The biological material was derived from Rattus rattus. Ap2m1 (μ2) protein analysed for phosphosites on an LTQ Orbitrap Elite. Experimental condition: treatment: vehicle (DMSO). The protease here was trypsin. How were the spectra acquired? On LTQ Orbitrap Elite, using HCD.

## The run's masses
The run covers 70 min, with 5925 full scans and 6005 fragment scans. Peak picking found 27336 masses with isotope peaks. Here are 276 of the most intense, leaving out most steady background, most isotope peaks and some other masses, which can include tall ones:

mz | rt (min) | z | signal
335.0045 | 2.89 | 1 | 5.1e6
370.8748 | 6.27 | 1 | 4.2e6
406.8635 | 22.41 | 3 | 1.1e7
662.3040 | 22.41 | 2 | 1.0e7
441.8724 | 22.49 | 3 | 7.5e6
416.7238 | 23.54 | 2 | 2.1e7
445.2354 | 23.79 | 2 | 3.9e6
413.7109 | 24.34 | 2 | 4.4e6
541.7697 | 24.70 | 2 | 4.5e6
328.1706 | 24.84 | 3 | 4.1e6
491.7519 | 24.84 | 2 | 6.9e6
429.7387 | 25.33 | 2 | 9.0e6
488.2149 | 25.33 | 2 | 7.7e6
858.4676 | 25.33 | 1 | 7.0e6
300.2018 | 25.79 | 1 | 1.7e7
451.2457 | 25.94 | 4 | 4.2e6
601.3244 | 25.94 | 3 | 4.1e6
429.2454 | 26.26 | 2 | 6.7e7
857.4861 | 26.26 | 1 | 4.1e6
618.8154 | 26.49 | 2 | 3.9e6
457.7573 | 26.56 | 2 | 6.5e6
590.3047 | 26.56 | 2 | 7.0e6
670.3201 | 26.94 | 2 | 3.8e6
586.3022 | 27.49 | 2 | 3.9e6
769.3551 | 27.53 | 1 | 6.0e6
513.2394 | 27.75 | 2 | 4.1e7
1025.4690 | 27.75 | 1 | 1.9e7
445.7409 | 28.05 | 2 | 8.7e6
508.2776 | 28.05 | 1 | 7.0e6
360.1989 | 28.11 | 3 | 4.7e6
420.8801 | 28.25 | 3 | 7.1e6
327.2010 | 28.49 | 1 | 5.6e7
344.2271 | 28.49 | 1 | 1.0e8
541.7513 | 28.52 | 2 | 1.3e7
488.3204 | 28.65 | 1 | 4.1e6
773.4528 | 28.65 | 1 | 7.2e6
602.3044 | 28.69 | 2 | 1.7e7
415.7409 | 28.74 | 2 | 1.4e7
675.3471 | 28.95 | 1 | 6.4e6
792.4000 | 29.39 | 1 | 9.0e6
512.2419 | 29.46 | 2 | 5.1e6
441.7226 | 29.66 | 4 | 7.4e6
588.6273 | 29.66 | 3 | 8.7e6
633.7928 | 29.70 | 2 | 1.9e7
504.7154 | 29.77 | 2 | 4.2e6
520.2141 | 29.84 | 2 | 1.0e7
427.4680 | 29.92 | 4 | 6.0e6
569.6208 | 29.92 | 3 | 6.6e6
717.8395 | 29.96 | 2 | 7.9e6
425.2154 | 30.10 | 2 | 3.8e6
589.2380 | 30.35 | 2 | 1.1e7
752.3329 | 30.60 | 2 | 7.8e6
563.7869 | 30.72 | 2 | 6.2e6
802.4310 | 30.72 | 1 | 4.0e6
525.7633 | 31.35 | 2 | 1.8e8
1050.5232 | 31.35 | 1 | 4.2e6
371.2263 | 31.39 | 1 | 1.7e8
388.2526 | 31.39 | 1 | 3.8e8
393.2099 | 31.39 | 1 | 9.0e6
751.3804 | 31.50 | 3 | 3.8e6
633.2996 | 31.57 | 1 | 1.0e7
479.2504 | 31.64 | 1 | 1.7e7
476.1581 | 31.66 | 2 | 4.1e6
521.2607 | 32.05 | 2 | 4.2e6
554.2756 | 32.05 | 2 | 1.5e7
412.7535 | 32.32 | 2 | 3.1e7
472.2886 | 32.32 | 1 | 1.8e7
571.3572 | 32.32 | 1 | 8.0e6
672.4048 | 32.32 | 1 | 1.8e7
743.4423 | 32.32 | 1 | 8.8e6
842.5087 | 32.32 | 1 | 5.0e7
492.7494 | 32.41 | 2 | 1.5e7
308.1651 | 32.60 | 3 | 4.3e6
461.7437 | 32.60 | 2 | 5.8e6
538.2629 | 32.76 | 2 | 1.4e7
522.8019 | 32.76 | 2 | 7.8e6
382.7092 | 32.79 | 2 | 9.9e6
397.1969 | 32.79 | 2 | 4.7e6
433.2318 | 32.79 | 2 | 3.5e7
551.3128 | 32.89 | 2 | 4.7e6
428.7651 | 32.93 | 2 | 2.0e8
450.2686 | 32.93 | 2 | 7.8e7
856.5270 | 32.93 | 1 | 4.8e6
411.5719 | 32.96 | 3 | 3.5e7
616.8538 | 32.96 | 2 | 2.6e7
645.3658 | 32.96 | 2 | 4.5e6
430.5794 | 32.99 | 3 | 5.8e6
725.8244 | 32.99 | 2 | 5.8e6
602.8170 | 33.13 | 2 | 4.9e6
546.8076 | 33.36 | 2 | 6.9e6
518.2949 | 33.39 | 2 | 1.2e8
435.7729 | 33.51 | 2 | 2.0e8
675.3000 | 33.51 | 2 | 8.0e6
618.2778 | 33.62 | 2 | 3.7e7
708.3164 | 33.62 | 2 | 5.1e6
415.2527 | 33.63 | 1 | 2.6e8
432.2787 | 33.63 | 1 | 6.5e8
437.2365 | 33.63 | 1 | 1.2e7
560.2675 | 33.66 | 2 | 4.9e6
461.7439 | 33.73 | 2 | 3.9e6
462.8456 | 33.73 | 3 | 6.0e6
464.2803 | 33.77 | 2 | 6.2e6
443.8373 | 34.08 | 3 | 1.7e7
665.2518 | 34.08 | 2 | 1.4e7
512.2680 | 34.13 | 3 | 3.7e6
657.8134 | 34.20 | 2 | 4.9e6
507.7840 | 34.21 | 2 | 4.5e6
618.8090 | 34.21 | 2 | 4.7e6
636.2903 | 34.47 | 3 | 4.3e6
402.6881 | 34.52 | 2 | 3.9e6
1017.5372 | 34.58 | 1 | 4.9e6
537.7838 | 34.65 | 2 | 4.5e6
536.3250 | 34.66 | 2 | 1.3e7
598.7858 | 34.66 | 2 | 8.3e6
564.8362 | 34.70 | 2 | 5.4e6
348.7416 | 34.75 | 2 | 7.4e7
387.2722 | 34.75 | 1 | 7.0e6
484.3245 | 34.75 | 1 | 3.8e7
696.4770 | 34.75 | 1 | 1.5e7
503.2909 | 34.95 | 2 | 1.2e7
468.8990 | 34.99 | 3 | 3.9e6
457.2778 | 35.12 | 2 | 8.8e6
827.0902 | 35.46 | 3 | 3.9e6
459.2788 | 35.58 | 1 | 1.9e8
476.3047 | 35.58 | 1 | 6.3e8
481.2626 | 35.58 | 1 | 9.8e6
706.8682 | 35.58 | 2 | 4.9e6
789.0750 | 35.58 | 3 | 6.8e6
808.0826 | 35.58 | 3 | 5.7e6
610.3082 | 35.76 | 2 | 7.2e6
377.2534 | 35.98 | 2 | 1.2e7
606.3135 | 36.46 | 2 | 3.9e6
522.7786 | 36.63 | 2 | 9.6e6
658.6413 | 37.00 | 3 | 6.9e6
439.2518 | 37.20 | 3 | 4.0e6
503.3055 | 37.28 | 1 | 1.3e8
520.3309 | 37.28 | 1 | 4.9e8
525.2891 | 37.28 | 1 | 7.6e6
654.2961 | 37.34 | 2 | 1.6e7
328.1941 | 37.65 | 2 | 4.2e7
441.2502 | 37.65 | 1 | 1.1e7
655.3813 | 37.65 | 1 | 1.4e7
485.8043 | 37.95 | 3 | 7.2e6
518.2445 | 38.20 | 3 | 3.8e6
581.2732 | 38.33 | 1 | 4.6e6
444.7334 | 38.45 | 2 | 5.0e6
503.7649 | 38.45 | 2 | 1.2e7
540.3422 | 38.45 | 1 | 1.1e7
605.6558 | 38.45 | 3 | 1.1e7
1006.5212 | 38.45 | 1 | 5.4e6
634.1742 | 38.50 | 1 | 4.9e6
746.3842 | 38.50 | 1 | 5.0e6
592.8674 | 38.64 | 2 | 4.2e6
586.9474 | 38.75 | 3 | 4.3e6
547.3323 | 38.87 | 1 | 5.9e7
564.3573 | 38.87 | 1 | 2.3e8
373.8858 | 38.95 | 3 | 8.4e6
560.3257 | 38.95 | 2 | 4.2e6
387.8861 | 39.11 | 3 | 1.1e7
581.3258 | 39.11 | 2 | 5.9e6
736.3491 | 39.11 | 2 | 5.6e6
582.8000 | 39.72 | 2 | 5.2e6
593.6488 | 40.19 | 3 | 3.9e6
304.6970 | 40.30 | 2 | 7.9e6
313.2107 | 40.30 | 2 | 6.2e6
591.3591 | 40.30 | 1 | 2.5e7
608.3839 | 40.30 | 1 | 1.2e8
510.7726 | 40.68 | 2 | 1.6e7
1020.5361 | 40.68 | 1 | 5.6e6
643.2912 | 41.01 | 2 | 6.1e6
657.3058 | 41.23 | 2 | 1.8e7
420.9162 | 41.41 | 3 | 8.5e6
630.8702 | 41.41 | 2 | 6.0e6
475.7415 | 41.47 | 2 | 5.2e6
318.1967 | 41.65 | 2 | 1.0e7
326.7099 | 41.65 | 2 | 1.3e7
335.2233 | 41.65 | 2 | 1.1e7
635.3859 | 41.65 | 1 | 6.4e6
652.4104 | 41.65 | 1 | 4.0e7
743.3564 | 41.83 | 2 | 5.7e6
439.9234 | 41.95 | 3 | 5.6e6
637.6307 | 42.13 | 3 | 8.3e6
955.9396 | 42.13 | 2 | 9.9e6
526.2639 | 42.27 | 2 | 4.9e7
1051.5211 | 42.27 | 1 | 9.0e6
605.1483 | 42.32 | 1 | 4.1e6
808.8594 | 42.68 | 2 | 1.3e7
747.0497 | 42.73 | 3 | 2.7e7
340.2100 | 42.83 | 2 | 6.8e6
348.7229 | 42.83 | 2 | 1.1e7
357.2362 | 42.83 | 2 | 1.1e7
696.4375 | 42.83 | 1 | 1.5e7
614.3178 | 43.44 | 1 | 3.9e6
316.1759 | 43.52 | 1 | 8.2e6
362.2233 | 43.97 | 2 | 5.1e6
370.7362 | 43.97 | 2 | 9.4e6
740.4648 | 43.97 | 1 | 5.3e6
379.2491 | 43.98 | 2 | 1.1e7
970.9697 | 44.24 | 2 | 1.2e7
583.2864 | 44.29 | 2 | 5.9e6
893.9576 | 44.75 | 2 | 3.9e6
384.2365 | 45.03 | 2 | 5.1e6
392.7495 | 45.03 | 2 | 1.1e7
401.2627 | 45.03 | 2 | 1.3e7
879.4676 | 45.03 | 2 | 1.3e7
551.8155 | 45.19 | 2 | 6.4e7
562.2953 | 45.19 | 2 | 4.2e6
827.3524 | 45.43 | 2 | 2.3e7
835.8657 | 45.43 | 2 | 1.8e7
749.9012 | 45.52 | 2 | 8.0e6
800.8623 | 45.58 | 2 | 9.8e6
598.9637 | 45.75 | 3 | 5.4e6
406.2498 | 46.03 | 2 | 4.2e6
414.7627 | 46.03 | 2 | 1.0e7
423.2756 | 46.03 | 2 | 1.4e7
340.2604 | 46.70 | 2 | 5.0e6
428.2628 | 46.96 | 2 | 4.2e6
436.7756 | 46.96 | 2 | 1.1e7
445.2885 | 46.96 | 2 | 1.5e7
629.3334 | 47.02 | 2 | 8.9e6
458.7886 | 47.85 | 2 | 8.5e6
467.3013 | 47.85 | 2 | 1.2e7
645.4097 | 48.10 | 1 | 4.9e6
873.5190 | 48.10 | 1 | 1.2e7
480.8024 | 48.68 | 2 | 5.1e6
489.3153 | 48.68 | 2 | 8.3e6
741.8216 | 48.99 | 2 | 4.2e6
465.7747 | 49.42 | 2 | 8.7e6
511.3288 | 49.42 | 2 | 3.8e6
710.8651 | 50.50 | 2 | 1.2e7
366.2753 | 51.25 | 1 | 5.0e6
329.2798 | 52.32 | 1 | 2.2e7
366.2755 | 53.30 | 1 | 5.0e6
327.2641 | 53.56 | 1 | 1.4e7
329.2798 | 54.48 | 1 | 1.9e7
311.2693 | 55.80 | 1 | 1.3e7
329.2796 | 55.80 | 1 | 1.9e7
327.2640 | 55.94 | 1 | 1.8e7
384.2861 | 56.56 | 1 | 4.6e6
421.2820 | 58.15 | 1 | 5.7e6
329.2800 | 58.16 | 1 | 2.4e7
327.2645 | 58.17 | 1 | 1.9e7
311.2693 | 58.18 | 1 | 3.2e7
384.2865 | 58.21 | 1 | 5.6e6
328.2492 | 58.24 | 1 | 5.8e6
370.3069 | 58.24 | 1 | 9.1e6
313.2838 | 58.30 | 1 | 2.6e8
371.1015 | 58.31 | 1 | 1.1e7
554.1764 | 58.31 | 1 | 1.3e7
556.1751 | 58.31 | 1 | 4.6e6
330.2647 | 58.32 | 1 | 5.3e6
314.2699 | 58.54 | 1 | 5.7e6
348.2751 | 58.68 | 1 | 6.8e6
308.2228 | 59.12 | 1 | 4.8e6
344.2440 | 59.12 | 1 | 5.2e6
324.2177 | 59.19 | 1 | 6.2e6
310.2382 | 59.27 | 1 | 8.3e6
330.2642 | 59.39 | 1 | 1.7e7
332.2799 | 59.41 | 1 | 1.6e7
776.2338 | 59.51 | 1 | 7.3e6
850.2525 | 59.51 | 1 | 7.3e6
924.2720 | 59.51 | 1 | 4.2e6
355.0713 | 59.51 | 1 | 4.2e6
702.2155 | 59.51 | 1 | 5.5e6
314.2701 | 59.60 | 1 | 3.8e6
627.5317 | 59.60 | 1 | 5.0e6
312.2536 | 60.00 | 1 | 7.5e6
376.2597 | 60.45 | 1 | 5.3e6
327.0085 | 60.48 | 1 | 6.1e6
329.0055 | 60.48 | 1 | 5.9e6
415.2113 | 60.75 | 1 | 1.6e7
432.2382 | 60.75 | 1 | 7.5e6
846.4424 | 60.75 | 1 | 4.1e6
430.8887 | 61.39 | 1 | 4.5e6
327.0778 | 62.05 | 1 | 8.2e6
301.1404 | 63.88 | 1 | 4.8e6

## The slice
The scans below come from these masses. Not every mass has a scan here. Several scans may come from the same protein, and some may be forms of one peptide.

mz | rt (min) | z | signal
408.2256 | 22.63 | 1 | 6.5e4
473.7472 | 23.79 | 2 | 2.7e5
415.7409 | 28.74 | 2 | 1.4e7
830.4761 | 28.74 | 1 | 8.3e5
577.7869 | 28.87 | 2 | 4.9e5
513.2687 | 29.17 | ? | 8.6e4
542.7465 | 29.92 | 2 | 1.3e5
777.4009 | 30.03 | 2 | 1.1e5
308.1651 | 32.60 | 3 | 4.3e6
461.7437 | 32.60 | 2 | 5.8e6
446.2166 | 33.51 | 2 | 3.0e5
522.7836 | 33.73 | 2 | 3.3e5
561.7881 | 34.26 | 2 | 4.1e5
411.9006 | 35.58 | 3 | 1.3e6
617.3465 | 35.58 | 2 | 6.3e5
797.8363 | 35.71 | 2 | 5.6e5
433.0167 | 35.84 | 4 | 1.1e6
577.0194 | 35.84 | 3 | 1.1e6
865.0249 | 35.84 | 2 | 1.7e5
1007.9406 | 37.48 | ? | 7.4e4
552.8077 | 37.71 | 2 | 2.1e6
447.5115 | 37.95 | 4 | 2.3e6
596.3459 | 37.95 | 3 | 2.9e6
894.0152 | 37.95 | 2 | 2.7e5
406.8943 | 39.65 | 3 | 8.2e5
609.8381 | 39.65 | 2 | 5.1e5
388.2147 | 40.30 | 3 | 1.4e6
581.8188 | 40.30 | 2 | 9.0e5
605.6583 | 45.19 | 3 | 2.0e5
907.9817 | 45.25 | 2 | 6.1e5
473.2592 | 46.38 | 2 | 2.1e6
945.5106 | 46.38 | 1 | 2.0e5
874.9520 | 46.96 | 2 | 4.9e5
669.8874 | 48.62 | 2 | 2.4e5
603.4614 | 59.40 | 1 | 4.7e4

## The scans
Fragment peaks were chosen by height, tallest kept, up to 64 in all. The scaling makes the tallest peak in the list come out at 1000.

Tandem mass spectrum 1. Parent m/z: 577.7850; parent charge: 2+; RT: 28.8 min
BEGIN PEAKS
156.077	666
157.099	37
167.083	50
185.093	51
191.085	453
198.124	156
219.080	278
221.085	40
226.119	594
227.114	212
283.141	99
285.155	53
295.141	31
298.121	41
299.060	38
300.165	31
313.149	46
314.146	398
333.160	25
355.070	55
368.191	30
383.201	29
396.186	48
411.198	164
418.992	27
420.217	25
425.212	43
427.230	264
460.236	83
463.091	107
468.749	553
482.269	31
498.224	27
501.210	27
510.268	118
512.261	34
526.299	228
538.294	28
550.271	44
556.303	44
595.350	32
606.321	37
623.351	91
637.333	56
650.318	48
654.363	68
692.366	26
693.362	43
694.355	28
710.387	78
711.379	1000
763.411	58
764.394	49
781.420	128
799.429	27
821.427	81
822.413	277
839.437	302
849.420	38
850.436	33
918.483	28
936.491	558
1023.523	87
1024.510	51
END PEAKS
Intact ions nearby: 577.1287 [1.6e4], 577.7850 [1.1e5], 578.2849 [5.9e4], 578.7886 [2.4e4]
What it could be:
1) MSPQGQVLSAH | 0.99
Peak assignments: 156.077 is y1+ | 157.099 is int(SP-CO) | 167.083 is int(SP-H2O) | 185.093 is int(SP) | 191.085 is a2+ | 198.124 is int(PQ-CO) | 219.080 is b2+ | 226.119 is int(PQ) | 227.114 is y2+ | 283.141 is int(PQG) | 285.155 is int(GQV) | 295.141 is int(SPQ-H2O) | 298.121 is b3-H2O+ | 313.149 is int(SPQ) | 314.146 is y3+ | 411.198 is int(PQGQ) | 427.230 is y4+ | 460.236 is y9-NH3++ | 468.749 is y9++ | 501.210 is b5+ | 510.268 is int(PQGQV) | 512.261 is y10++ | 526.299 is y5+ | 623.351 is int(PQGQVL) | 637.333 is y6-NH3+ | 654.363 is y6+ | 693.362 is y7-H2O+ | 694.355 is y7-NH3+ | 711.379 is y7+ | 821.427 is y8-H2O+ | 822.413 is y8-NH3+ | 839.437 is y8+ | 918.483 is y9-H2O+ | 936.491 is y9+ | 1023.523 is y10+

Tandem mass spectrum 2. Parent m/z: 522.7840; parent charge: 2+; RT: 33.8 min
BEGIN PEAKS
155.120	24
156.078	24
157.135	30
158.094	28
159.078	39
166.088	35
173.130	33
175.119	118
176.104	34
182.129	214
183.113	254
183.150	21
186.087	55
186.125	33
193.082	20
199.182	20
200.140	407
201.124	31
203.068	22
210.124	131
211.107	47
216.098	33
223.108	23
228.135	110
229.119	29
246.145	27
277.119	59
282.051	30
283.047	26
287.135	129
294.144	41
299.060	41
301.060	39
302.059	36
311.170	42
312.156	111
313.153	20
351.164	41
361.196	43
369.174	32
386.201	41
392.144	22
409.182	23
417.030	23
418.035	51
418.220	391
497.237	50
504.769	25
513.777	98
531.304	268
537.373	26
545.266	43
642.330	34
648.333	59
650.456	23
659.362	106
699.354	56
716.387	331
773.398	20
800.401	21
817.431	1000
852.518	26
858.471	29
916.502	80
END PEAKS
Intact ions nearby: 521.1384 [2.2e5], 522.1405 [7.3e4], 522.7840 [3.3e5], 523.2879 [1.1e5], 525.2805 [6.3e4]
What it could be:
1) QVTGQIGWR | 0.99
Peak assignments: 158.094 is y1-NH3+ | 159.078 is int(TG) | 173.130 is int(VT-CO) | 175.119 is y1+ | 183.113 is int(VT-H2O) | 186.087 is int(GQ) | 200.140 is a2+ | 201.124 is int(VT) | 210.124 is b2-H2O+ | 211.107 is b2-NH3+ | 228.135 is b2+ | 287.135 is int(TGQ) | 311.170 is b3-H2O+ | 312.156 is b3-NH3+ | 361.196 is y2+ | 369.174 is b4-NH3+ | 386.201 is b4+ | 418.220 is y3+ | 497.237 is b5-NH3+ | 513.777 is parent-H2O++ | 531.304 is y4+ | 642.330 is y5-NH3+ | 659.362 is y5+ | 699.354 is y6-NH3+ | 716.387 is y6+ | 800.401 is y7-NH3+ | 817.431 is y7+ | 916.502 is y8+

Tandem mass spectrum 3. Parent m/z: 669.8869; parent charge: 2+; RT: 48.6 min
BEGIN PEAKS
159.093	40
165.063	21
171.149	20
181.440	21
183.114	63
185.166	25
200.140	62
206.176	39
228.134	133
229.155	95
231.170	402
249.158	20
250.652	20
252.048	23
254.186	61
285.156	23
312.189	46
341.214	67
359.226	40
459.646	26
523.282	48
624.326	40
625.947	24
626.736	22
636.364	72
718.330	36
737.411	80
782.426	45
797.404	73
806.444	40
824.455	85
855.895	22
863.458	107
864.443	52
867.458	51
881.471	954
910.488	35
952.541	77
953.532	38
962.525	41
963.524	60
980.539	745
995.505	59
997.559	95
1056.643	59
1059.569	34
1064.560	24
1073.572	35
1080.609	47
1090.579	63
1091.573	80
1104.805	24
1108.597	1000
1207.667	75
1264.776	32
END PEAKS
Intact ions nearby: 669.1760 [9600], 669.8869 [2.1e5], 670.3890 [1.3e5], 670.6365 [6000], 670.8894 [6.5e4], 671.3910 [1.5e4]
What it could be:
1) IPTPLNTSGVQVI | 0.95
Peak assignments: 200.140 is int(LN-CO) | 228.134 is int(LN) | 231.170 is y2+ | 285.156 is int(GVQ) | 312.189 is b3+ | 359.226 is y3+ | 636.364 is b6+ | 737.411 is b7+ | 806.444 is b8-H2O+ | 824.455 is b8+ | 863.458 is b9-H2O+ | 864.443 is b9-NH3+ | 881.471 is b9+ | 952.541 is a10+ | 962.525 is b10-H2O+ | 963.524 is b10-NH3+ | 980.539 is b10+ | 1080.609 is a11+ | 1090.579 is b11-H2O+ | 1091.573 is b11-NH3+ | 1108.597 is b11+ | 1207.667 is b12+

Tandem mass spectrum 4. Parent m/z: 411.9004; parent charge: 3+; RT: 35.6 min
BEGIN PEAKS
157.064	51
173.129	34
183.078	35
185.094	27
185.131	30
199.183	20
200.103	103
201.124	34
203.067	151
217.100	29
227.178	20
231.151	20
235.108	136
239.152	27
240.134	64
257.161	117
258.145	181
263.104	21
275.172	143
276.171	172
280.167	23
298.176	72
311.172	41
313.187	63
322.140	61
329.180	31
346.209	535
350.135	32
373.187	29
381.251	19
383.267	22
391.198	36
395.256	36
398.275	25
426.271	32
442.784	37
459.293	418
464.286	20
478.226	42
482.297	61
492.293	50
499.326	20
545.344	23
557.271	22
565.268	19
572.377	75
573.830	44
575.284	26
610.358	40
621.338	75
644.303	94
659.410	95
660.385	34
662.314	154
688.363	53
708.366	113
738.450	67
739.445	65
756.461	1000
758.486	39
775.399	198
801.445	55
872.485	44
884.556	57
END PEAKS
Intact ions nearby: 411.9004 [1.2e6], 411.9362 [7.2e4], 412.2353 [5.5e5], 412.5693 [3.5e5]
What it could be:
1) SN[Deamidated]FKPSLLAQK | 0.99
Peak assignments: 173.129 is int(SL-CO) | 200.103 is int(AQ) | 201.124 is int(SL) | 203.067 is b2+ | 235.108 is int(N[Deamidated]F-CO) | 257.161 is y2-H2O+ | 258.145 is y2-NH3+ | 263.104 is int(N[Deamidated]F) | 275.172 is y2+ | 276.171 is int(FK) | 280.167 is int(PSL-H2O) | 298.176 is int(PSL) | 313.187 is int(KPS) | 322.140 is a3+ | 329.180 is y3-NH3+ | 346.209 is y3+ | 350.135 is b3+ | 391.198 is int(N[Deamidated]FK) | 426.271 is int(KPSL) | 442.784 is y8++ | 459.293 is y4+ | 478.226 is b4+ | 482.297 is int(PSLLA) | 557.271 is b5-H2O+ | 572.377 is y5+ | 573.830 is y10++ | 575.284 is b5+ | 610.358 is int(PSLLAQ) | 644.303 is b6-H2O+ | 659.410 is y6+ | 662.314 is b6+ | 738.450 is y7-H2O+ | 756.461 is y7+ | 775.399 is b7+ | 884.556 is y8+

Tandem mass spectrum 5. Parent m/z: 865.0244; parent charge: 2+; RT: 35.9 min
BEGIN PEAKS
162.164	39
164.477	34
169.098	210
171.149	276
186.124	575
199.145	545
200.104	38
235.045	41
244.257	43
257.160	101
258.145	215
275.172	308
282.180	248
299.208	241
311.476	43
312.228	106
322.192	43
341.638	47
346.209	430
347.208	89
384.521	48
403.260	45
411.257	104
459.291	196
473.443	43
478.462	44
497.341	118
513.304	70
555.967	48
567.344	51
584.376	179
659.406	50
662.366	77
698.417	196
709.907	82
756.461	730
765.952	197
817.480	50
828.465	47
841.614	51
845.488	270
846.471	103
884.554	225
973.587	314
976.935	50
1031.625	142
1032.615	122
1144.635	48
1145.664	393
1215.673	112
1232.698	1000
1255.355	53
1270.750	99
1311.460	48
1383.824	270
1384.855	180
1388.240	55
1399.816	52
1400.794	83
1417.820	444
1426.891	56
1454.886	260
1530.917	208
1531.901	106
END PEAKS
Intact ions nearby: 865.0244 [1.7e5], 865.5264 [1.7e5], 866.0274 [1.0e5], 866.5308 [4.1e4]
Compared with scan 4, the neutral mass is about 495.35 Da heavier. Shared peaks include that scan's y2+, y3+, y4+, y6+, y7+ and y8+. Shifted by that mass: scan 4's b2+ to 698.417 (b6+ here), b3+ to 845.488 (b7+ here), b4+ to 973.587 (b8+ here), b7+ to 1270.750 (b11+ here).
What it could be:
1) VVIK[Carbamidomethyl]SNFKPSLLAQK | 0.90
Peak assignments: 171.149 is a2+ | 199.145 is b2+ | 200.104 is int(AQ) | 257.160 is y2-H2O+ | 258.145 is y2-NH3+ | 275.172 is y2+ | 299.208 is int(IK[Carbamidomethyl]) | 312.228 is b3+ | 346.209 is y3+ | 411.257 is int(PSLL) | 459.291 is y4+ | 497.341 is b4+ | 567.344 is b5-NH3+ | 584.376 is b5+ | 659.406 is y6+ | 698.417 is b6+ | 756.461 is y7+ | 765.952 is y13++ | 828.465 is b7-NH3+ | 845.488 is b7+ | 884.554 is y8+ | 973.587 is b8+ | 1031.625 is y9+ | 1145.664 is y10+ | 1215.673 is y11-NH3+ | 1232.698 is y11+ | 1270.750 is b11+ | 1383.824 is b12+ | 1399.816 is y12-H2O+ | 1400.794 is y12-NH3+ | 1417.820 is y12+ | 1454.886 is b13+ | 1530.917 is y13+

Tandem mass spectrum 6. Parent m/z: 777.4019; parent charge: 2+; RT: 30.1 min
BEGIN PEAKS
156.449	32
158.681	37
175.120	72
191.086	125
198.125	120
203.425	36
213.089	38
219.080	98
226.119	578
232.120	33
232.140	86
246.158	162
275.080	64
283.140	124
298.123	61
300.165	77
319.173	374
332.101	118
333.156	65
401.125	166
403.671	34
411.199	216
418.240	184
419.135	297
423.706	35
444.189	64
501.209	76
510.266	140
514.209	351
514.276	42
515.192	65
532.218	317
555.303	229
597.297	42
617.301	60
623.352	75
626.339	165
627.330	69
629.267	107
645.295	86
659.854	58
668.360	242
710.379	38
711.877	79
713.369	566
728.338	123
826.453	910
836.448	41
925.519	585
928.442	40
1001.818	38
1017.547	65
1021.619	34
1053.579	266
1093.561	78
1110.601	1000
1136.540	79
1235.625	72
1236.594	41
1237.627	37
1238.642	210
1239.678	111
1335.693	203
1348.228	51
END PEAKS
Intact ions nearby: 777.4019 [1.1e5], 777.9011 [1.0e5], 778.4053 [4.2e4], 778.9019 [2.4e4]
Against scan 1, the neutral mass is about 399.23 Da heavier. The peaks in common include scan 1's b2+ and b5+. Shifted by that mass: that scan's y1+ to 555.303 (y5+ here), y2+ to 626.339 (y6+ here), y3+ to 713.369 (y7+ here), y4+ to 826.453 (y8+ here), y5+ to 925.519 (y9+ here).
What it could be:
1) MSPQGQVLSAHVSGR | 0.99
Peak assignments: 175.120 is y1+ | 191.086 is a2+ | 198.125 is int(PQ-CO) | 219.080 is b2+ | 226.119 is int(PQ) | 232.140 is y2+ | 283.140 is int(PQG) | 298.123 is b3-H2O+ | 319.173 is y3+ | 411.199 is int(PQGQ) | 418.240 is y4+ | 444.189 is b4+ | 501.209 is b5+ | 510.266 is int(PQGQV) | 555.303 is y5+ | 623.352 is int(PQGQVL) | 626.339 is y6+ | 629.267 is b6+ | 659.854 is y13-NH3++ | 668.360 is y13++ | 711.877 is y14++ | 713.369 is y7+ | 728.338 is b7+ | 826.453 is y8+ | 925.519 is y9+ | 928.442 is b9+ | 1053.579 is y10+ | 1093.561 is y11-NH3+ | 1110.601 is y11+ | 1136.540 is b11+ | 1235.625 is b12+ | 1238.642 is y12+ | 1335.693 is y13+

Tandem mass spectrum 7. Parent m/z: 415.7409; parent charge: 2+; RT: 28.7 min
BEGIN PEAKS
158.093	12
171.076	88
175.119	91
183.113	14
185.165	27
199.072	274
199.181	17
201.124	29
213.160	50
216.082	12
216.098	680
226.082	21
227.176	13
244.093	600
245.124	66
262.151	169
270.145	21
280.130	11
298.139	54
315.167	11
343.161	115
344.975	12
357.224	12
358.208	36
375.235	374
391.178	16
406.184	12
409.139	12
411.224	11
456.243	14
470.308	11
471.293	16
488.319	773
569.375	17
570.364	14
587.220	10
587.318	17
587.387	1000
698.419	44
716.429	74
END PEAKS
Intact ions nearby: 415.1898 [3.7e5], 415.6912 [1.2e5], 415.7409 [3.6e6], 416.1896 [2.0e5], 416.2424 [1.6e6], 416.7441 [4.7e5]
What it could be:
1) [Carbamidomethyl]-GEVLISR | 0.85
Peak assignments: 158.093 is y1-NH3+ | 175.119 is y1+ | 183.113 is int(IS-H2O) | 185.165 is int(VL-CO) | 199.181 is int(LI-CO) | 201.124 is int(IS) | 213.160 is int(VL) | 216.098 is a2+ | 226.082 is b2-H2O+ | 227.176 is int(LI) | 244.093 is b2+ | 245.124 is y2-NH3+ | 262.151 is y2+ | 315.167 is a3+ | 343.161 is b3+ | 357.224 is y3-H2O+ | 358.208 is y3-NH3+ | 375.235 is y3+ | 456.243 is b4+ | 470.308 is y4-H2O+ | 471.293 is y4-NH3+ | 488.319 is y4+ | 569.375 is y5-H2O+ | 570.364 is y5-NH3+ | 587.387 is y5+ | 698.419 is y6-H2O+ | 716.429 is y6+

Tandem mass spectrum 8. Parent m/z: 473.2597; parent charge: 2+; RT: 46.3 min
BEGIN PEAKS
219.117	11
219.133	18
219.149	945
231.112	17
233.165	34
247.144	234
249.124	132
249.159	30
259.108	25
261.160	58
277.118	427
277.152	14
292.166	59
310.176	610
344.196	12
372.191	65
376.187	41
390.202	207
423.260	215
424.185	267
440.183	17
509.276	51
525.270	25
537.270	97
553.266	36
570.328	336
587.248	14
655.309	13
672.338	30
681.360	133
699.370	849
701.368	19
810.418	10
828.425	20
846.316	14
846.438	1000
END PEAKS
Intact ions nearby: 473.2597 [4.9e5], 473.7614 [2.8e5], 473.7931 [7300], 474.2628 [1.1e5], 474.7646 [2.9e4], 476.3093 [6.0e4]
What it could be:
1) VFEFLYK | 0.99
Peak assignments: 219.149 is a2+ | 233.165 is int(FL-CO) | 247.144 is b2+ | 249.124 is int(FE-CO) | 259.108 is int(FE-H2O) | 261.160 is int(FL) | 277.118 is int(FE) | 277.152 is y4-NH3++ | 292.166 is y2-H2O+ | 310.176 is y2+ | 372.191 is int(EFL-H2O) | 376.187 is b3+ | 390.202 is int(EFL) | 423.260 is y3+ | 424.185 is int(FEF) | 537.270 is int(FEFL) | 553.266 is int(EFLY) | 570.328 is y4+ | 681.360 is y5-H2O+ | 699.370 is y5+ | 828.425 is y6-H2O+ | 846.438 is y6+

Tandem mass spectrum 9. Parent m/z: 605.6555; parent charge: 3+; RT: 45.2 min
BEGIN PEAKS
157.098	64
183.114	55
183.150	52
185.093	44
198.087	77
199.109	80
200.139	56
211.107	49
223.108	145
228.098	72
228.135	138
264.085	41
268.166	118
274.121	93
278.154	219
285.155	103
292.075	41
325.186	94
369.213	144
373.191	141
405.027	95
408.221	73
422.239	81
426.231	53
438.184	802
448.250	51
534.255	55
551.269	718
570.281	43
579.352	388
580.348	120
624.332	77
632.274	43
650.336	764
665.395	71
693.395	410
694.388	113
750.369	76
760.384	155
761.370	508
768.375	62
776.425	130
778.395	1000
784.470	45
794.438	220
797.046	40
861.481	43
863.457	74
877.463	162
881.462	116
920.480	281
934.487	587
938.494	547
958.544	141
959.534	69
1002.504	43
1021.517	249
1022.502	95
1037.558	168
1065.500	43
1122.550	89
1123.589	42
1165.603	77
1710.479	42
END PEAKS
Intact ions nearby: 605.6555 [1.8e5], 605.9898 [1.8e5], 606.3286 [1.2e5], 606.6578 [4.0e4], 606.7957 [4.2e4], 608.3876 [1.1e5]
What it could be:
1) [Carbamidomethyl]-IPTPLNTSGVQVIC[Carbamidomethyl]MK | 0.75
Peak assignments: 157.098 is int(GV) | 199.109 is int(PT) | 200.139 is int(LN-CO) | 228.135 is int(LN) | 268.166 is b2+ | 274.121 is int(IC[Carbamidomethyl]) | 278.154 is y2+ | 285.155 is int(GVQ) | 325.186 is int(PLN) | 369.213 is b3+ | 373.191 is int(VIC[Carbamidomethyl]) | 438.184 is y3+ | 448.250 is b4-H2O+ | 551.269 is y4+ | 579.352 is b5+ | 624.332 is int(PTPLNT) | 650.336 is y5+ | 665.395 is a6+ | 693.395 is b6+ | 761.370 is y6-NH3+ | 776.425 is b7-H2O+ | 778.395 is y6+ | 794.438 is b7+ | 863.457 is b8-H2O+ | 877.463 is y7+ | 881.462 is b8+ | 920.480 is b9-H2O+ | 934.487 is y8+ | 938.494 is b9+ | 1021.517 is y9+ | 1037.558 is b10+

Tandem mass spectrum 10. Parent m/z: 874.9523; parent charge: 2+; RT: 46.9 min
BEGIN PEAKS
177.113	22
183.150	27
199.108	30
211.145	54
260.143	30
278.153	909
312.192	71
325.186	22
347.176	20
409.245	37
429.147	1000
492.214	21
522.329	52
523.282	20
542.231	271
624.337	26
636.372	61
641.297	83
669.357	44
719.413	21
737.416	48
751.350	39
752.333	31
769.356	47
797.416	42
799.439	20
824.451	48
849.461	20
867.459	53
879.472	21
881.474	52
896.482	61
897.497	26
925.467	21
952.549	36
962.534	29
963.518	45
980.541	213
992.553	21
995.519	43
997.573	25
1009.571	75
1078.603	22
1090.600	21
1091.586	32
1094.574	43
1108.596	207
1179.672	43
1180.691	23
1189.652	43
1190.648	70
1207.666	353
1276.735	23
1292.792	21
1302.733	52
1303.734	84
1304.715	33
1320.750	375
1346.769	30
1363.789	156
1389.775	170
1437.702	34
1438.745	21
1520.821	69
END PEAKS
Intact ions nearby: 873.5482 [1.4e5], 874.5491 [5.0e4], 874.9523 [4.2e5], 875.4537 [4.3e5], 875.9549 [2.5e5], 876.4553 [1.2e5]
What it could be: unassigned

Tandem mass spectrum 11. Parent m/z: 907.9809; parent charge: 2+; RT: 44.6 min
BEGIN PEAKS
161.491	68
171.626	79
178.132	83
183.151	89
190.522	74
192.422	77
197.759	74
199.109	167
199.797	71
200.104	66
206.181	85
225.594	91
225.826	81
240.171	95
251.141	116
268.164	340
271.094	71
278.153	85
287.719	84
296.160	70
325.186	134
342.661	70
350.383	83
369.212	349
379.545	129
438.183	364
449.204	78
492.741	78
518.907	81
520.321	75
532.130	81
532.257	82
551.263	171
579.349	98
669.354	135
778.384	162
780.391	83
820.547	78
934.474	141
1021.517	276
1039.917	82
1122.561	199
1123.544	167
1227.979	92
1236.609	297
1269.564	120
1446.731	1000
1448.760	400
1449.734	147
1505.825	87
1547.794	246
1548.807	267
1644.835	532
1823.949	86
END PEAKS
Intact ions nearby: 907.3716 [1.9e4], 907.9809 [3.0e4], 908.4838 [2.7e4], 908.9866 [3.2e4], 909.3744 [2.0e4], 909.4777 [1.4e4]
What it could be:
1) [Carbamidomethyl]-IPTPLNTSGVQVIC[Carbamidomethyl]MK | 0.85
Peak assignments: 240.171 is a2+ | 268.164 is b2+ | 278.153 is y2+ | 296.160 is int(PTP) | 325.186 is int(PLN) | 369.212 is b3+ | 438.183 is y3+ | 551.263 is y4+ | 579.349 is b5+ | 778.384 is y6+ | 934.474 is y8+ | 1021.517 is y9+ | 1122.561 is y10+ | 1236.609 is y11+ | 1446.731 is y13+ | 1547.794 is y14+ | 1548.807 is y14+ 13C | 1644.835 is y15+

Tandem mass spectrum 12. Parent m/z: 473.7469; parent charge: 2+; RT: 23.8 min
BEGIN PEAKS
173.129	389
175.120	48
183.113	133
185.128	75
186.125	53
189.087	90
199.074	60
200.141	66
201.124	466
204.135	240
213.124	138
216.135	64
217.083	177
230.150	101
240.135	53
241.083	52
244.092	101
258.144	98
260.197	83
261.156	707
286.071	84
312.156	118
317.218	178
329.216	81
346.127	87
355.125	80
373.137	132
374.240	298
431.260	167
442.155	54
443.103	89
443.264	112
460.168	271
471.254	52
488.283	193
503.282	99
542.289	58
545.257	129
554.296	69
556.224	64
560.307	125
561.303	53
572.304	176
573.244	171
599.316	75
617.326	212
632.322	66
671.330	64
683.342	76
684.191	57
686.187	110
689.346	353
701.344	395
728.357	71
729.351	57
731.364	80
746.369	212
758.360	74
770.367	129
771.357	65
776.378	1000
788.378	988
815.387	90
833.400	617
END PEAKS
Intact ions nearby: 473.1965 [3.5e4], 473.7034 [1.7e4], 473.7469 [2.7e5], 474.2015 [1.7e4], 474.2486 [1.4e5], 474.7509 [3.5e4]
What it could be:
1) ISEENIKN | 0.99
Peak assignments: 173.129 is a2+ | 183.113 is b2-H2O+ | 201.124 is b2+ | 261.156 is y2+ | 312.156 is b3-H2O+ | 346.127 is int(SEE) | 355.125 is int(EEN-H2O) | 373.137 is int(EEN) | 374.240 is y3+ | 460.168 is int(SEEN) | 471.254 is y4-NH3+ | 488.283 is y4+ | 556.224 is b5-NH3+ | 599.316 is y5-H2O+ | 617.326 is y5+ | 728.357 is y6-H2O+ | 746.369 is y6+ | 815.387 is y7-H2O+ | 833.400 is y7+

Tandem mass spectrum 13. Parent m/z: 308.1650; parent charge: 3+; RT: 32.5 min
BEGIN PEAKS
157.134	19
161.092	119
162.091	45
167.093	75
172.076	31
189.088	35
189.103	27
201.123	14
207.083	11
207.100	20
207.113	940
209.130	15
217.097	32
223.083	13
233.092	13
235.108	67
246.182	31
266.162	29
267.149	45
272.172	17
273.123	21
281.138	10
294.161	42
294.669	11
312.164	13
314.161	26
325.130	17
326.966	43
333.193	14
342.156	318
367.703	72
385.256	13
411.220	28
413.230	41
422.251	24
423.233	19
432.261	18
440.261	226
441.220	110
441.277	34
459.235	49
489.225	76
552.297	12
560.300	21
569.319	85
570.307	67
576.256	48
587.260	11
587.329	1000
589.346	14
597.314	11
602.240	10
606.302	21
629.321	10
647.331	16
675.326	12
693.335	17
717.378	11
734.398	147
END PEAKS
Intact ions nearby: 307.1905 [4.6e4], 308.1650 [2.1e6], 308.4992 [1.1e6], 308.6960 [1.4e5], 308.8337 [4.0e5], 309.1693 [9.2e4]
What it could be:
1) TSFFH[Carbamidomethyl]VK | 0.90
Peak assignments: 161.092 is a2+ | 189.088 is b2+ | 207.113 is int(SF-CO) | 217.097 is int(SF-H2O) | 235.108 is int(SF) | 246.182 is y2+ | 314.161 is int(FH[Carbamidomethyl]-CO) | 342.156 is int(FH[Carbamidomethyl]) | 367.703 is y5++ | 411.220 is y6++ | 422.251 is y3-H2O+ | 423.233 is y3-NH3+ | 440.261 is y3+ | 489.225 is int(FFH[Carbamidomethyl]) | 569.319 is y4-H2O+ | 570.307 is y4-NH3+ | 576.256 is int(SFFH[Carbamidomethyl]) | 587.329 is y4+ | 717.378 is y5-NH3+ | 734.398 is y5+

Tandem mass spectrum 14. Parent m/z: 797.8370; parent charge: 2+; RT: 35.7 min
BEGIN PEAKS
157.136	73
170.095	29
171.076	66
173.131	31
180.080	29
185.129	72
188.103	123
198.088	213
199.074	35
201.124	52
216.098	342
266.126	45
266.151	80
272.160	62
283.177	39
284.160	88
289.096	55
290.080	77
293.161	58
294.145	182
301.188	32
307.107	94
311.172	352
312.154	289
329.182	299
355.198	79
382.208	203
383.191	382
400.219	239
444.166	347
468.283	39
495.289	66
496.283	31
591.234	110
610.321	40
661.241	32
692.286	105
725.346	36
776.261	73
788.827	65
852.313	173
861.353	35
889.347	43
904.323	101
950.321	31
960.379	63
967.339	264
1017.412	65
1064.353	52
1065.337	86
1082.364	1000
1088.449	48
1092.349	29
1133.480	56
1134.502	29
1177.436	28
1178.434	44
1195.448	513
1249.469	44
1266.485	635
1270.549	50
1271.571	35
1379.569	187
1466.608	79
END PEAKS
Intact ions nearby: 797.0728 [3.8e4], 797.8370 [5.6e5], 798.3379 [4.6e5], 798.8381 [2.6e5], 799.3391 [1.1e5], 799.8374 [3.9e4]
What it could be:
1) QSIAIDDC[Carbamidomethyl]TFHQC[Carbamidomethyl] | 0.99
Peak assignments: 185.129 is int(IA) | 188.103 is a2+ | 198.088 is b2-H2O+ | 199.074 is b2-NH3+ | 201.124 is int(SI) | 216.098 is b2+ | 266.126 is int(HQ) | 272.160 is int(SIA) | 289.096 is y2-H2O+ | 290.080 is y2-NH3+ | 301.188 is a3+ | 307.107 is y2+ | 311.172 is b3-H2O+ | 312.154 is b3-NH3+ | 329.182 is b3+ | 382.208 is b4-H2O+ | 383.191 is b4-NH3+ | 400.219 is b4+ | 444.166 is y3+ | 495.289 is b5-H2O+ | 591.234 is y4+ | 610.321 is b6-H2O+ | 692.286 is y5+ | 725.346 is b7-H2O+ | 788.827 is parent-H2O++ | 852.313 is y6+ | 950.321 is y7-NH3+ | 967.339 is y7+ | 1064.353 is y8-H2O+ | 1065.337 is y8-NH3+ | 1082.364 is y8+ | 1177.436 is y9-H2O+ | 1195.448 is y9+ | 1249.469 is y10-NH3+ | 1266.485 is y10+ | 1270.549 is b11-H2O+ | 1379.569 is y11+ | 1466.608 is y12+

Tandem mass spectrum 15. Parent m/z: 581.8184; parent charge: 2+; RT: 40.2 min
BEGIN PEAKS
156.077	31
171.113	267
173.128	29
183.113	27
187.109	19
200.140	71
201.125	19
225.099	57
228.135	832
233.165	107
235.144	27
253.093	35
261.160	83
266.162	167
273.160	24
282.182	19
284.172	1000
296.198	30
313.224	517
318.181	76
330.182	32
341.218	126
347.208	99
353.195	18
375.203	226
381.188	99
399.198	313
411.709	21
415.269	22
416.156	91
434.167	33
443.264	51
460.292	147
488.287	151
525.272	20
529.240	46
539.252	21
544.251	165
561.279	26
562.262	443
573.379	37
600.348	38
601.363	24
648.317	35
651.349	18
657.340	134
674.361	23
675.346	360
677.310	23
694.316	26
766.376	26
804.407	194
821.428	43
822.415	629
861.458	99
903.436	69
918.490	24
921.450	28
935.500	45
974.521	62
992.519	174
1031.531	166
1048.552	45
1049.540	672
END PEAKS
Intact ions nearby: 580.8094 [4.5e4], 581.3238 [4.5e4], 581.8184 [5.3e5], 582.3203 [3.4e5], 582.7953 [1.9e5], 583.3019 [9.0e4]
What it could be:
1) IGGLFIYN[Deamidated]HK | 0.99
Peak assignments: 171.113 is b2+ | 200.140 is a3+ | 225.099 is int(N[Deamidated]H-CO) | 228.135 is b3+ | 233.165 is int(LF-CO) | 253.093 is int(N[Deamidated]H) | 261.160 is int(LF) | 266.162 is y2-H2O+ | 284.172 is y2+ | 313.224 is a4+ | 318.181 is int(GLF) | 341.218 is b4+ | 375.203 is int(GGLF) | 381.188 is y3-H2O+ | 399.198 is y3+ | 411.709 is y6++ | 416.156 is int(YN[Deamidated]H) | 460.292 is a5+ | 488.287 is b5+ | 525.272 is y9++ | 529.240 is int(IYN[Deamidated]H) | 539.252 is int(FIYN[Deamidated]) | 544.251 is y4-H2O+ | 562.262 is y4+ | 675.346 is y5+ | 822.415 is y6+ | 861.458 is b8-H2O+ | 935.500 is y7+ | 992.519 is y8+ | 1049.540 is y9+

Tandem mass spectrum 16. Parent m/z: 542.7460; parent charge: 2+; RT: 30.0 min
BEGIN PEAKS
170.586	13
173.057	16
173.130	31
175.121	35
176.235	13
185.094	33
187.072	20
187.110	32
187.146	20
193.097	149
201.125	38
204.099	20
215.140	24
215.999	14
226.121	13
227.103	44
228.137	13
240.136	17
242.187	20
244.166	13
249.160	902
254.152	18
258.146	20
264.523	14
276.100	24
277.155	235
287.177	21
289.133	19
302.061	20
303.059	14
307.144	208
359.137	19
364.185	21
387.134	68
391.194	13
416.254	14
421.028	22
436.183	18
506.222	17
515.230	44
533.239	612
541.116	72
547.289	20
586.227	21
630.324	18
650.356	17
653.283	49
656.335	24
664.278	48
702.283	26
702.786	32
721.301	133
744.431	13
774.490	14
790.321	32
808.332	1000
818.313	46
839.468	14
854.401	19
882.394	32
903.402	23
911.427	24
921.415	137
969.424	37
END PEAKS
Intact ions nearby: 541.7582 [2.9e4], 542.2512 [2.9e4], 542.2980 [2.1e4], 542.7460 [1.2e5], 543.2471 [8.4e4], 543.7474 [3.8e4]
What it could be:
1) YLSGMPEC[Carbamidomethyl]K | 0.99
Peak assignments: 173.130 is int(LS-CO) | 201.125 is int(LS) | 227.103 is int(PE) | 240.136 is int(LSG-H2O) | 249.160 is a2+ | 258.146 is int(LSG) | 276.100 is int(SGM) | 277.155 is b2+ | 289.133 is y2-H2O+ | 307.144 is y2+ | 364.185 is b3+ | 387.134 is int(PEC[Carbamidomethyl]) | 436.183 is y3+ | 515.230 is y4-H2O+ | 533.239 is y4+ | 664.278 is y5+ | 721.301 is y6+ | 790.321 is y7-H2O+ | 808.332 is y7+ | 903.402 is y8-H2O+ | 921.415 is y8+

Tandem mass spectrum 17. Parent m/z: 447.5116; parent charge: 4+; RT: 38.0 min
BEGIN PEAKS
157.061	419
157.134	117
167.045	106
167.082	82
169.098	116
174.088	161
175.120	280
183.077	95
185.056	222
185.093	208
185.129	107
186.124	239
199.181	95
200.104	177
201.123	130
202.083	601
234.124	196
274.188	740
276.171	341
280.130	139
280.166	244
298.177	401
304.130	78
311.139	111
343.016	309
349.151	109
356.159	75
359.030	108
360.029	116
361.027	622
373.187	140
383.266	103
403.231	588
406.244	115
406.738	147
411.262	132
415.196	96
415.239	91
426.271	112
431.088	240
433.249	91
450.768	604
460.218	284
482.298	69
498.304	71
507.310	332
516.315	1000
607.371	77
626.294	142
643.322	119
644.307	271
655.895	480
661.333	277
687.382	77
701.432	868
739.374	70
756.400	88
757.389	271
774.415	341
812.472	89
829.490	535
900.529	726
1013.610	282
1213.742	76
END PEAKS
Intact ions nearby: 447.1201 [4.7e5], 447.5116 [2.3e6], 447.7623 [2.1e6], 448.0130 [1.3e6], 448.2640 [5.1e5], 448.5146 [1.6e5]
What it could be:
1) SNFKPSLLAQK[Carbamidomethyl]IEVR | 0.90
Peak assignments: 157.134 is int(LA-CO) | 167.082 is int(PS-H2O) | 174.088 is a2+ | 175.120 is y1+ | 185.056 is b2-NH3+ | 185.093 is int(PS) | 185.129 is int(LA) | 200.104 is int(AQ) | 201.123 is int(SL) | 202.083 is b2+ | 274.188 is y2+ | 276.171 is int(FK) | 280.166 is int(PSL-H2O) | 298.177 is int(PSL) | 349.151 is b3+ | 403.231 is y3+ | 406.244 is y6-H2O++ | 406.738 is y6-NH3++ | 411.262 is int(PSLL) | 426.271 is int(KPSL) | 450.768 is y7++ | 460.218 is b4-NH3+ | 482.298 is int(PSLLA) | 498.304 is y4-H2O+ | 507.310 is y8++ | 516.315 is y4+ | 607.371 is y10++ | 643.322 is b6-H2O+ | 644.307 is b6-NH3+ | 655.895 is y11++ | 661.333 is b6+ | 701.432 is y5+ | 756.400 is b7-H2O+ | 757.389 is b7-NH3+ | 774.415 is b7+ | 812.472 is y6-NH3+ | 829.490 is y6+ | 900.529 is y7+ | 1013.610 is y8+

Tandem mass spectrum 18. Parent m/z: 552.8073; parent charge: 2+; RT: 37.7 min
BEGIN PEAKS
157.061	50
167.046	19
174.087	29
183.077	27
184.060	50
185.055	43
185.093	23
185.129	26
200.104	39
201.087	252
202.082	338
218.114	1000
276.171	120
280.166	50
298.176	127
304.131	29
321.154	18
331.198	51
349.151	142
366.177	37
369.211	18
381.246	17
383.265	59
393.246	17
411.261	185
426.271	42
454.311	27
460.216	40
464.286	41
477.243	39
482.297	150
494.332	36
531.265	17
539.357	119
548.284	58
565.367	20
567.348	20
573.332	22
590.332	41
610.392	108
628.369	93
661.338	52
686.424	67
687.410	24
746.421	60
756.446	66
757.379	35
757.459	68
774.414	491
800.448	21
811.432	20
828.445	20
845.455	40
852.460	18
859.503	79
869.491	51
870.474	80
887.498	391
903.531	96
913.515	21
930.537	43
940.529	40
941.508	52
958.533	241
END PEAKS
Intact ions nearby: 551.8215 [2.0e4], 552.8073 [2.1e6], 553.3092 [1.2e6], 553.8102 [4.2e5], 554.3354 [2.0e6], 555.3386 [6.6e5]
Against scan 17, this peptide measures about 682.42 Da lighter. Shared peaks include scan 17's b2+, b3+ and b7+. Moved by the same mass: scan 17's y7+ to 218.114 (y2+ here), y8+ to 331.198 (y3+ here).
What it could be:
1) SNFKPSLLAQ | 0.99
Peak assignments: 174.087 is a2+ | 185.055 is b2-NH3+ | 185.093 is int(PS) | 185.129 is int(LA) | 200.104 is y2-H2O+ | 201.087 is y2-NH3+ | 202.082 is b2+ | 218.114 is y2+ | 276.171 is int(FK) | 280.166 is int(PSL-H2O) | 298.176 is int(PSL) | 321.154 is a3+ | 331.198 is y3+ | 349.151 is b3+ | 411.261 is int(PSLL) | 426.271 is y4-H2O+ | 460.216 is b4-NH3+ | 477.243 is b4+ | 482.297 is int(PSLLA) | 628.369 is y6+ | 746.421 is a7+ | 774.414 is b7+ | 859.503 is a8+ | 869.491 is b8-H2O+ | 870.474 is b8-NH3+ | 887.498 is b8+ | 903.531 is y8+ | 930.537 is a9+ | 940.529 is b9-H2O+ | 941.508 is b9-NH3+ | 958.533 is b9+

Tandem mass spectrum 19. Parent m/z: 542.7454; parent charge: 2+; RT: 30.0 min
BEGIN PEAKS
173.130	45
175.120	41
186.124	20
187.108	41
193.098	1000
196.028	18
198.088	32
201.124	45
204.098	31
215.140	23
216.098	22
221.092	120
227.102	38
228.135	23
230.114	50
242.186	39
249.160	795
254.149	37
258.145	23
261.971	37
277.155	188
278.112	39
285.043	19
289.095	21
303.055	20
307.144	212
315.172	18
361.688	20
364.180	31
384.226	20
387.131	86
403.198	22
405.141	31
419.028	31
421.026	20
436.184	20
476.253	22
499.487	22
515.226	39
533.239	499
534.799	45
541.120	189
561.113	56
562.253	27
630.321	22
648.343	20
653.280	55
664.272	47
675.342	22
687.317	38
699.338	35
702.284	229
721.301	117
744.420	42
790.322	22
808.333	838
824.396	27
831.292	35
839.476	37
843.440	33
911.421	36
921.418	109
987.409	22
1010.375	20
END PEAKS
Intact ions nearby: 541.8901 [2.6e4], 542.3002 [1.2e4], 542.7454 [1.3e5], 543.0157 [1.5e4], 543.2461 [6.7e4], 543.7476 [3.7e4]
The same precursor as scan 16 and at about the same time. Shared peaks include scan 16's b2+, y2+, y3+, y4+, y6+, y7+ and y8+.
What it could be:
1) YLSGMPEC[Carbamidomethyl]K | 0.99
Peak assignments: 173.130 is int(LS-CO) | 201.124 is int(LS) | 227.102 is int(PE) | 249.160 is a2+ | 258.145 is int(LSG) | 277.155 is b2+ | 307.144 is y2+ | 387.131 is int(PEC[Carbamidomethyl]) | 403.198 is b4-H2O+ | 436.184 is y3+ | 515.226 is y4-H2O+ | 533.239 is y4+ | 721.301 is y6+ | 790.322 is y7-H2O+ | 808.333 is y7+ | 921.418 is y8+

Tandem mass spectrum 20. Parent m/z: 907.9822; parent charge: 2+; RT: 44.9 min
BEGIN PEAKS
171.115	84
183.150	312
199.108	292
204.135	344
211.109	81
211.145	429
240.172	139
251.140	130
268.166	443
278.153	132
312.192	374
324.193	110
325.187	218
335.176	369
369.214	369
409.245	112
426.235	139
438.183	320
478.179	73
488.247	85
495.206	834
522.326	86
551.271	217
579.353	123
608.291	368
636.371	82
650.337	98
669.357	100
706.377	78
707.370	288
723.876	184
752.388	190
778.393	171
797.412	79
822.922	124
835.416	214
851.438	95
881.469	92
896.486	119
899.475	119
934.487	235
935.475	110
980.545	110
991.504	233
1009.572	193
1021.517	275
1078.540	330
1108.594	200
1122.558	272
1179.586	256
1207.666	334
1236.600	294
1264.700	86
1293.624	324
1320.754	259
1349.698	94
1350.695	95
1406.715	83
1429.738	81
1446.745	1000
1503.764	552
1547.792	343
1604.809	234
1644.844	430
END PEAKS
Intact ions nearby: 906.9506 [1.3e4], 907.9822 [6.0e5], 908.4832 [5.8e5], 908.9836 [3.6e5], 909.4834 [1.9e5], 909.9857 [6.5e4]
Against scan 3, the neutral mass is about 476.19 Da heavier. Shared peaks include scan 3's b3+, b6+, b9+, b10+, b11+ and b12+. Moved by the same mass: that scan's y3+ to 835.416 (y6+ here).
What it could be:
1) IPTPLNTSGVQVIC[Carbamidomethyl]MK[Carbamidomethyl] | 0.70
Peak assignments: 171.115 is int(PT-CO) | 183.150 is a2+ | 199.108 is int(PT) | 204.135 is y1+ | 211.145 is b2+ | 312.192 is b3+ | 325.187 is int(PLN) | 335.176 is y2+ | 409.245 is b4+ | 426.235 is int(TPLN) | 478.179 is y3-NH3+ | 495.206 is y3+ | 522.326 is b5+ | 608.291 is y4+ | 636.371 is b6+ | 752.388 is y13++ | 835.416 is y6+ | 851.438 is y15++ | 881.469 is b9+ | 899.475 is parent-NH3++ | 934.487 is y7+ | 980.545 is b10+ | 991.504 is y8+ | 1078.540 is y9+ | 1108.594 is b11+ | 1179.586 is y10+ | 1207.666 is b12+ | 1293.624 is y11+ | 1320.754 is b13+ | 1406.715 is y12+ | 1503.764 is y13+ | 1604.809 is y14+

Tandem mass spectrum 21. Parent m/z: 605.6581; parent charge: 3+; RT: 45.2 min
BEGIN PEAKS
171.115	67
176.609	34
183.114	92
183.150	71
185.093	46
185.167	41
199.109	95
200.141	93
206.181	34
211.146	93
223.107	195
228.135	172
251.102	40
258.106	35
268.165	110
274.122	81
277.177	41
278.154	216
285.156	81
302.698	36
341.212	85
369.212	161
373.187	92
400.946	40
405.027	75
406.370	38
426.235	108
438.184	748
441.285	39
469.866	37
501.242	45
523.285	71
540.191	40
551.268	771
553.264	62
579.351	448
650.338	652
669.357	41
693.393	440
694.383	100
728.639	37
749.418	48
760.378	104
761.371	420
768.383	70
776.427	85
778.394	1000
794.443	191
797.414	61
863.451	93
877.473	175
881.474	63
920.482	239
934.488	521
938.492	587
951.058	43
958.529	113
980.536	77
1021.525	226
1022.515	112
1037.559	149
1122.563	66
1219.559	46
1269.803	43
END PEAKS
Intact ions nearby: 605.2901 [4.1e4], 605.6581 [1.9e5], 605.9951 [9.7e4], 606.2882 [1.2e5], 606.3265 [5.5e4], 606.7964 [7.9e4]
The same neutral mass as scan 11, in a different charge state. Recurring here: scan 11's b5+, y2+, y3+, y4+, y6+, y8+, y9+ and y10+.
What it could be:
1) [Carbamidomethyl]-IPTPLNTSGVQVIC[Carbamidomethyl]MK | 0.90
Peak assignments: 171.115 is b1+ | 183.150 is int(PL-CO) | 199.109 is int(PT) | 200.141 is int(LN-CO) | 211.146 is int(PL) | 228.135 is int(LN) | 268.165 is b2+ | 274.122 is int(IC[Carbamidomethyl]) | 278.154 is y2+ | 285.156 is int(GVQ) | 369.212 is b3+ | 426.235 is int(TPLN) | 438.184 is y3+ | 523.285 is int(PTPLN) | 551.268 is y4+ | 579.351 is b5+ | 650.338 is y5+ | 693.393 is b6+ | 761.371 is y6-NH3+ | 776.427 is b7-H2O+ | 778.394 is y6+ | 794.443 is b7+ | 877.473 is y7+ | 881.474 is b8+ | 920.482 is b9-H2O+ | 934.488 is y8+ | 938.492 is b9+ | 1021.525 is y9+ | 1037.559 is b10+ | 1122.563 is y10+

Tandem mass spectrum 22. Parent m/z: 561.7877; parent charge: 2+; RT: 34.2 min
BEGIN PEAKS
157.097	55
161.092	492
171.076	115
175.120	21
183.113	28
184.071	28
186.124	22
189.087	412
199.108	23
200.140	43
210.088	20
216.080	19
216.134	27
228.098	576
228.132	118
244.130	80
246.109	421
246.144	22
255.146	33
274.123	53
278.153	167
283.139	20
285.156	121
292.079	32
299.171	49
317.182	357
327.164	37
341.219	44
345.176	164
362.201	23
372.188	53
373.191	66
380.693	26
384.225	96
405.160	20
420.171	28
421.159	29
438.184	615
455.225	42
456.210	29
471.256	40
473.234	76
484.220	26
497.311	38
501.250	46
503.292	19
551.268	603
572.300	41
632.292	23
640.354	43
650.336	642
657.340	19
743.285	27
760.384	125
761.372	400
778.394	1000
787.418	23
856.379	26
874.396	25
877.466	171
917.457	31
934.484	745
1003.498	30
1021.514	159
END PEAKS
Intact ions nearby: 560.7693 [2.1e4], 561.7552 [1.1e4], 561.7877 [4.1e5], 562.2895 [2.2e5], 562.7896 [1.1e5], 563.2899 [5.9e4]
Relative to scan 11, this peptide measures about 692.39 Da lighter. Shared peaks include that scan's y2+, y3+, y4+, y6+, y8+ and y9+.
What it could be:
1) TSGVQVIC[Carbamidomethyl]MK | 0.99
Peak assignments: 157.097 is int(GV) | 161.092 is a2+ | 171.076 is b2-H2O+ | 189.087 is b2+ | 200.140 is int(VQ-CO) | 228.098 is b3-H2O+ | 228.132 is int(VQ) | 244.130 is int(SGV) | 246.109 is b3+ | 274.123 is int(IC[Carbamidomethyl]) | 278.153 is y2+ | 285.156 is int(GVQ) | 292.079 is int(C[Carbamidomethyl]M) | 317.182 is a4+ | 327.164 is b4-H2O+ | 341.219 is int(QVI) | 345.176 is b4+ | 372.188 is int(SGVQ) | 373.191 is int(VIC[Carbamidomethyl]) | 384.225 is int(GVQV) | 405.160 is int(IC[Carbamidomethyl]M) | 420.171 is y3-H2O+ | 421.159 is y3-NH3+ | 438.184 is y3+ | 455.225 is b5-H2O+ | 456.210 is b5-NH3+ | 473.234 is b5+ | 501.250 is int(QVIC[Carbamidomethyl]) | 551.268 is y4+ | 572.300 is b6+ | 650.336 is y5+ | 761.372 is y6-NH3+ | 778.394 is y6+ | 877.466 is y7+ | 917.457 is y8-NH3+ | 934.484 is y8+ | 1003.498 is y9-H2O+ | 1021.514 is y9+

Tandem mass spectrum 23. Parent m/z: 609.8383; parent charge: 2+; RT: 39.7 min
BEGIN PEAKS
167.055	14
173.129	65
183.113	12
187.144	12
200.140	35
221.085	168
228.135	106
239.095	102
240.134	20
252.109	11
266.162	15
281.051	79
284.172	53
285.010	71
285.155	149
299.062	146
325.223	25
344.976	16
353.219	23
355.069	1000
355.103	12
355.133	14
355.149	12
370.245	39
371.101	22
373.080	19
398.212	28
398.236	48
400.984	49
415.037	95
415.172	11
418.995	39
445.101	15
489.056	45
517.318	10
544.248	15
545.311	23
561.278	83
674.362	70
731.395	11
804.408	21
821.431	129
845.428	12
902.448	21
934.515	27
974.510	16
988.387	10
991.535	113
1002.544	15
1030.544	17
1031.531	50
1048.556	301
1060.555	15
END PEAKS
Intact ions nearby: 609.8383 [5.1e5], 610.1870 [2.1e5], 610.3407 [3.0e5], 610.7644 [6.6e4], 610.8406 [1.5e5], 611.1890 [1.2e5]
Relative to scan 15, this peptide measures about 56.04 Da heavier. Shared peaks include that scan's y2+. Moved by the same mass: that scan's y7+ to 991.535 (y8+ here), y8+ to 1048.556 (y9+ here).
What it could be:
1) [Carbamidomethyl]-IGGLFIYNHK | 0.90
Peak assignments: 200.140 is a2+ | 228.135 is b2+ | 266.162 is y2-H2O+ | 284.172 is y2+ | 285.155 is b3+ | 370.245 is a4+ | 398.212 is y3+ | 398.236 is b4+ | 415.172 is int(YNH) | 544.248 is y4-NH3+ | 545.311 is b5+ | 561.278 is y4+ | 674.362 is y5+ | 804.408 is y6-NH3+ | 821.431 is y6+ | 934.515 is y7+ | 974.510 is y8-NH3+ | 991.535 is y8+ | 1031.531 is y9-NH3+ | 1048.556 is y9+

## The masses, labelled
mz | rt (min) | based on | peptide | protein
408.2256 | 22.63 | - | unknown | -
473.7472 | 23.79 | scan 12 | ISEENIKN | Ap2m1
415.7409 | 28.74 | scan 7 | [Carbamidomethyl]-GEVLISR | Ap2m1
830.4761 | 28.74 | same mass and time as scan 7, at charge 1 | [Carbamidomethyl]-GEVLISR | Ap2m1
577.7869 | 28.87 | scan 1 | MSPQGQVLSAH | Ap2m1
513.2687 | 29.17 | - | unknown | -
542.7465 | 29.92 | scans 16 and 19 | YLSGMPEC[Carbamidomethyl]K | Ap2m1
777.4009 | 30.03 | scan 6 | MSPQGQVLSAHVSGR | Ap2m1
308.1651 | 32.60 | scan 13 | TSFFH[Carbamidomethyl]VK | Ap2m1
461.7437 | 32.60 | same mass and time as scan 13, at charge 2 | TSFFH[Carbamidomethyl]VK | Ap2m1
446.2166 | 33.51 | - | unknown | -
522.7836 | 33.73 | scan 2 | QVTGQIGWR | Ap2m1
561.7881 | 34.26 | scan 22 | TSGVQVIC[Carbamidomethyl]MK | Ap2m1
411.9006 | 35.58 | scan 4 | SN[Deamidated]FKPSLLAQK | Ap2m1
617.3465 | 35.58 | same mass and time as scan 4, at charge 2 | SN[Deamidated]FKPSLLAQK | Ap2m1
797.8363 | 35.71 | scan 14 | QSIAIDDC[Carbamidomethyl]TFHQC[Carbamidomethyl] | Ap2m1
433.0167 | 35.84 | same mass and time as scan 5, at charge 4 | VVIK[Carbamidomethyl]SNFKPSLLAQK | Ap2m1
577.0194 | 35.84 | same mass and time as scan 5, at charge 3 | VVIK[Carbamidomethyl]SNFKPSLLAQK | Ap2m1
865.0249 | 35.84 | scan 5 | VVIK[Carbamidomethyl]SNFKPSLLAQK | Ap2m1
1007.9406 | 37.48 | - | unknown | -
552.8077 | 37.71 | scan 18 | SNFKPSLLAQ | Ap2m1
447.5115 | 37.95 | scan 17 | SNFKPSLLAQK[Carbamidomethyl]IEVR | Ap2m1
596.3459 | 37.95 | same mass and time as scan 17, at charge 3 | SNFKPSLLAQK[Carbamidomethyl]IEVR | Ap2m1
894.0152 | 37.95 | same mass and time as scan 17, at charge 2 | SNFKPSLLAQK[Carbamidomethyl]IEVR | Ap2m1
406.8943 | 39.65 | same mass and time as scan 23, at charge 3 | [Carbamidomethyl]-IGGLFIYNHK | Ap2m1
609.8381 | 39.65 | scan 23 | [Carbamidomethyl]-IGGLFIYNHK | Ap2m1
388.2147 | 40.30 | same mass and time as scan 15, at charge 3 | IGGLFIYN[Deamidated]HK | Ap2m1
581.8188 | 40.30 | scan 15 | IGGLFIYN[Deamidated]HK | Ap2m1
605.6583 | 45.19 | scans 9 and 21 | [Carbamidomethyl]-IPTPLNTSGVQVIC[Carbamidomethyl]MK | Ap2m1
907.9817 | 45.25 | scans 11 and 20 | [Carbamidomethyl]-IPTPLNTSGVQVIC[Carbamidomethyl]MK | Ap2m1
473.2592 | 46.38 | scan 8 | VFEFLYK | Ap2m1
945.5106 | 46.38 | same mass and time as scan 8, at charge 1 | VFEFLYK | Ap2m1
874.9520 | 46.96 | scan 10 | unknown | -
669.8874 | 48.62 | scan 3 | IPTPLNTSGVQVI | Ap2m1
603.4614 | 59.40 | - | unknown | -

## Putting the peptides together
- Scans 1, 2, 3, 4, 5, 6, 7, 8, 11, 12, 13, 14, 15, 16, 17, 18, 19, 21, 22 and 23: 17 peptides of AP-2 complex subunit mu (Ap2m1, P84092, Rattus norvegicus). These scans cover residues 2-18, 53-59, 78-84, 96-103, 154-162, 185-199, 205-213, 239-251 and 305-339 of its 435 residues. Scans 9 and 20 may belong here too.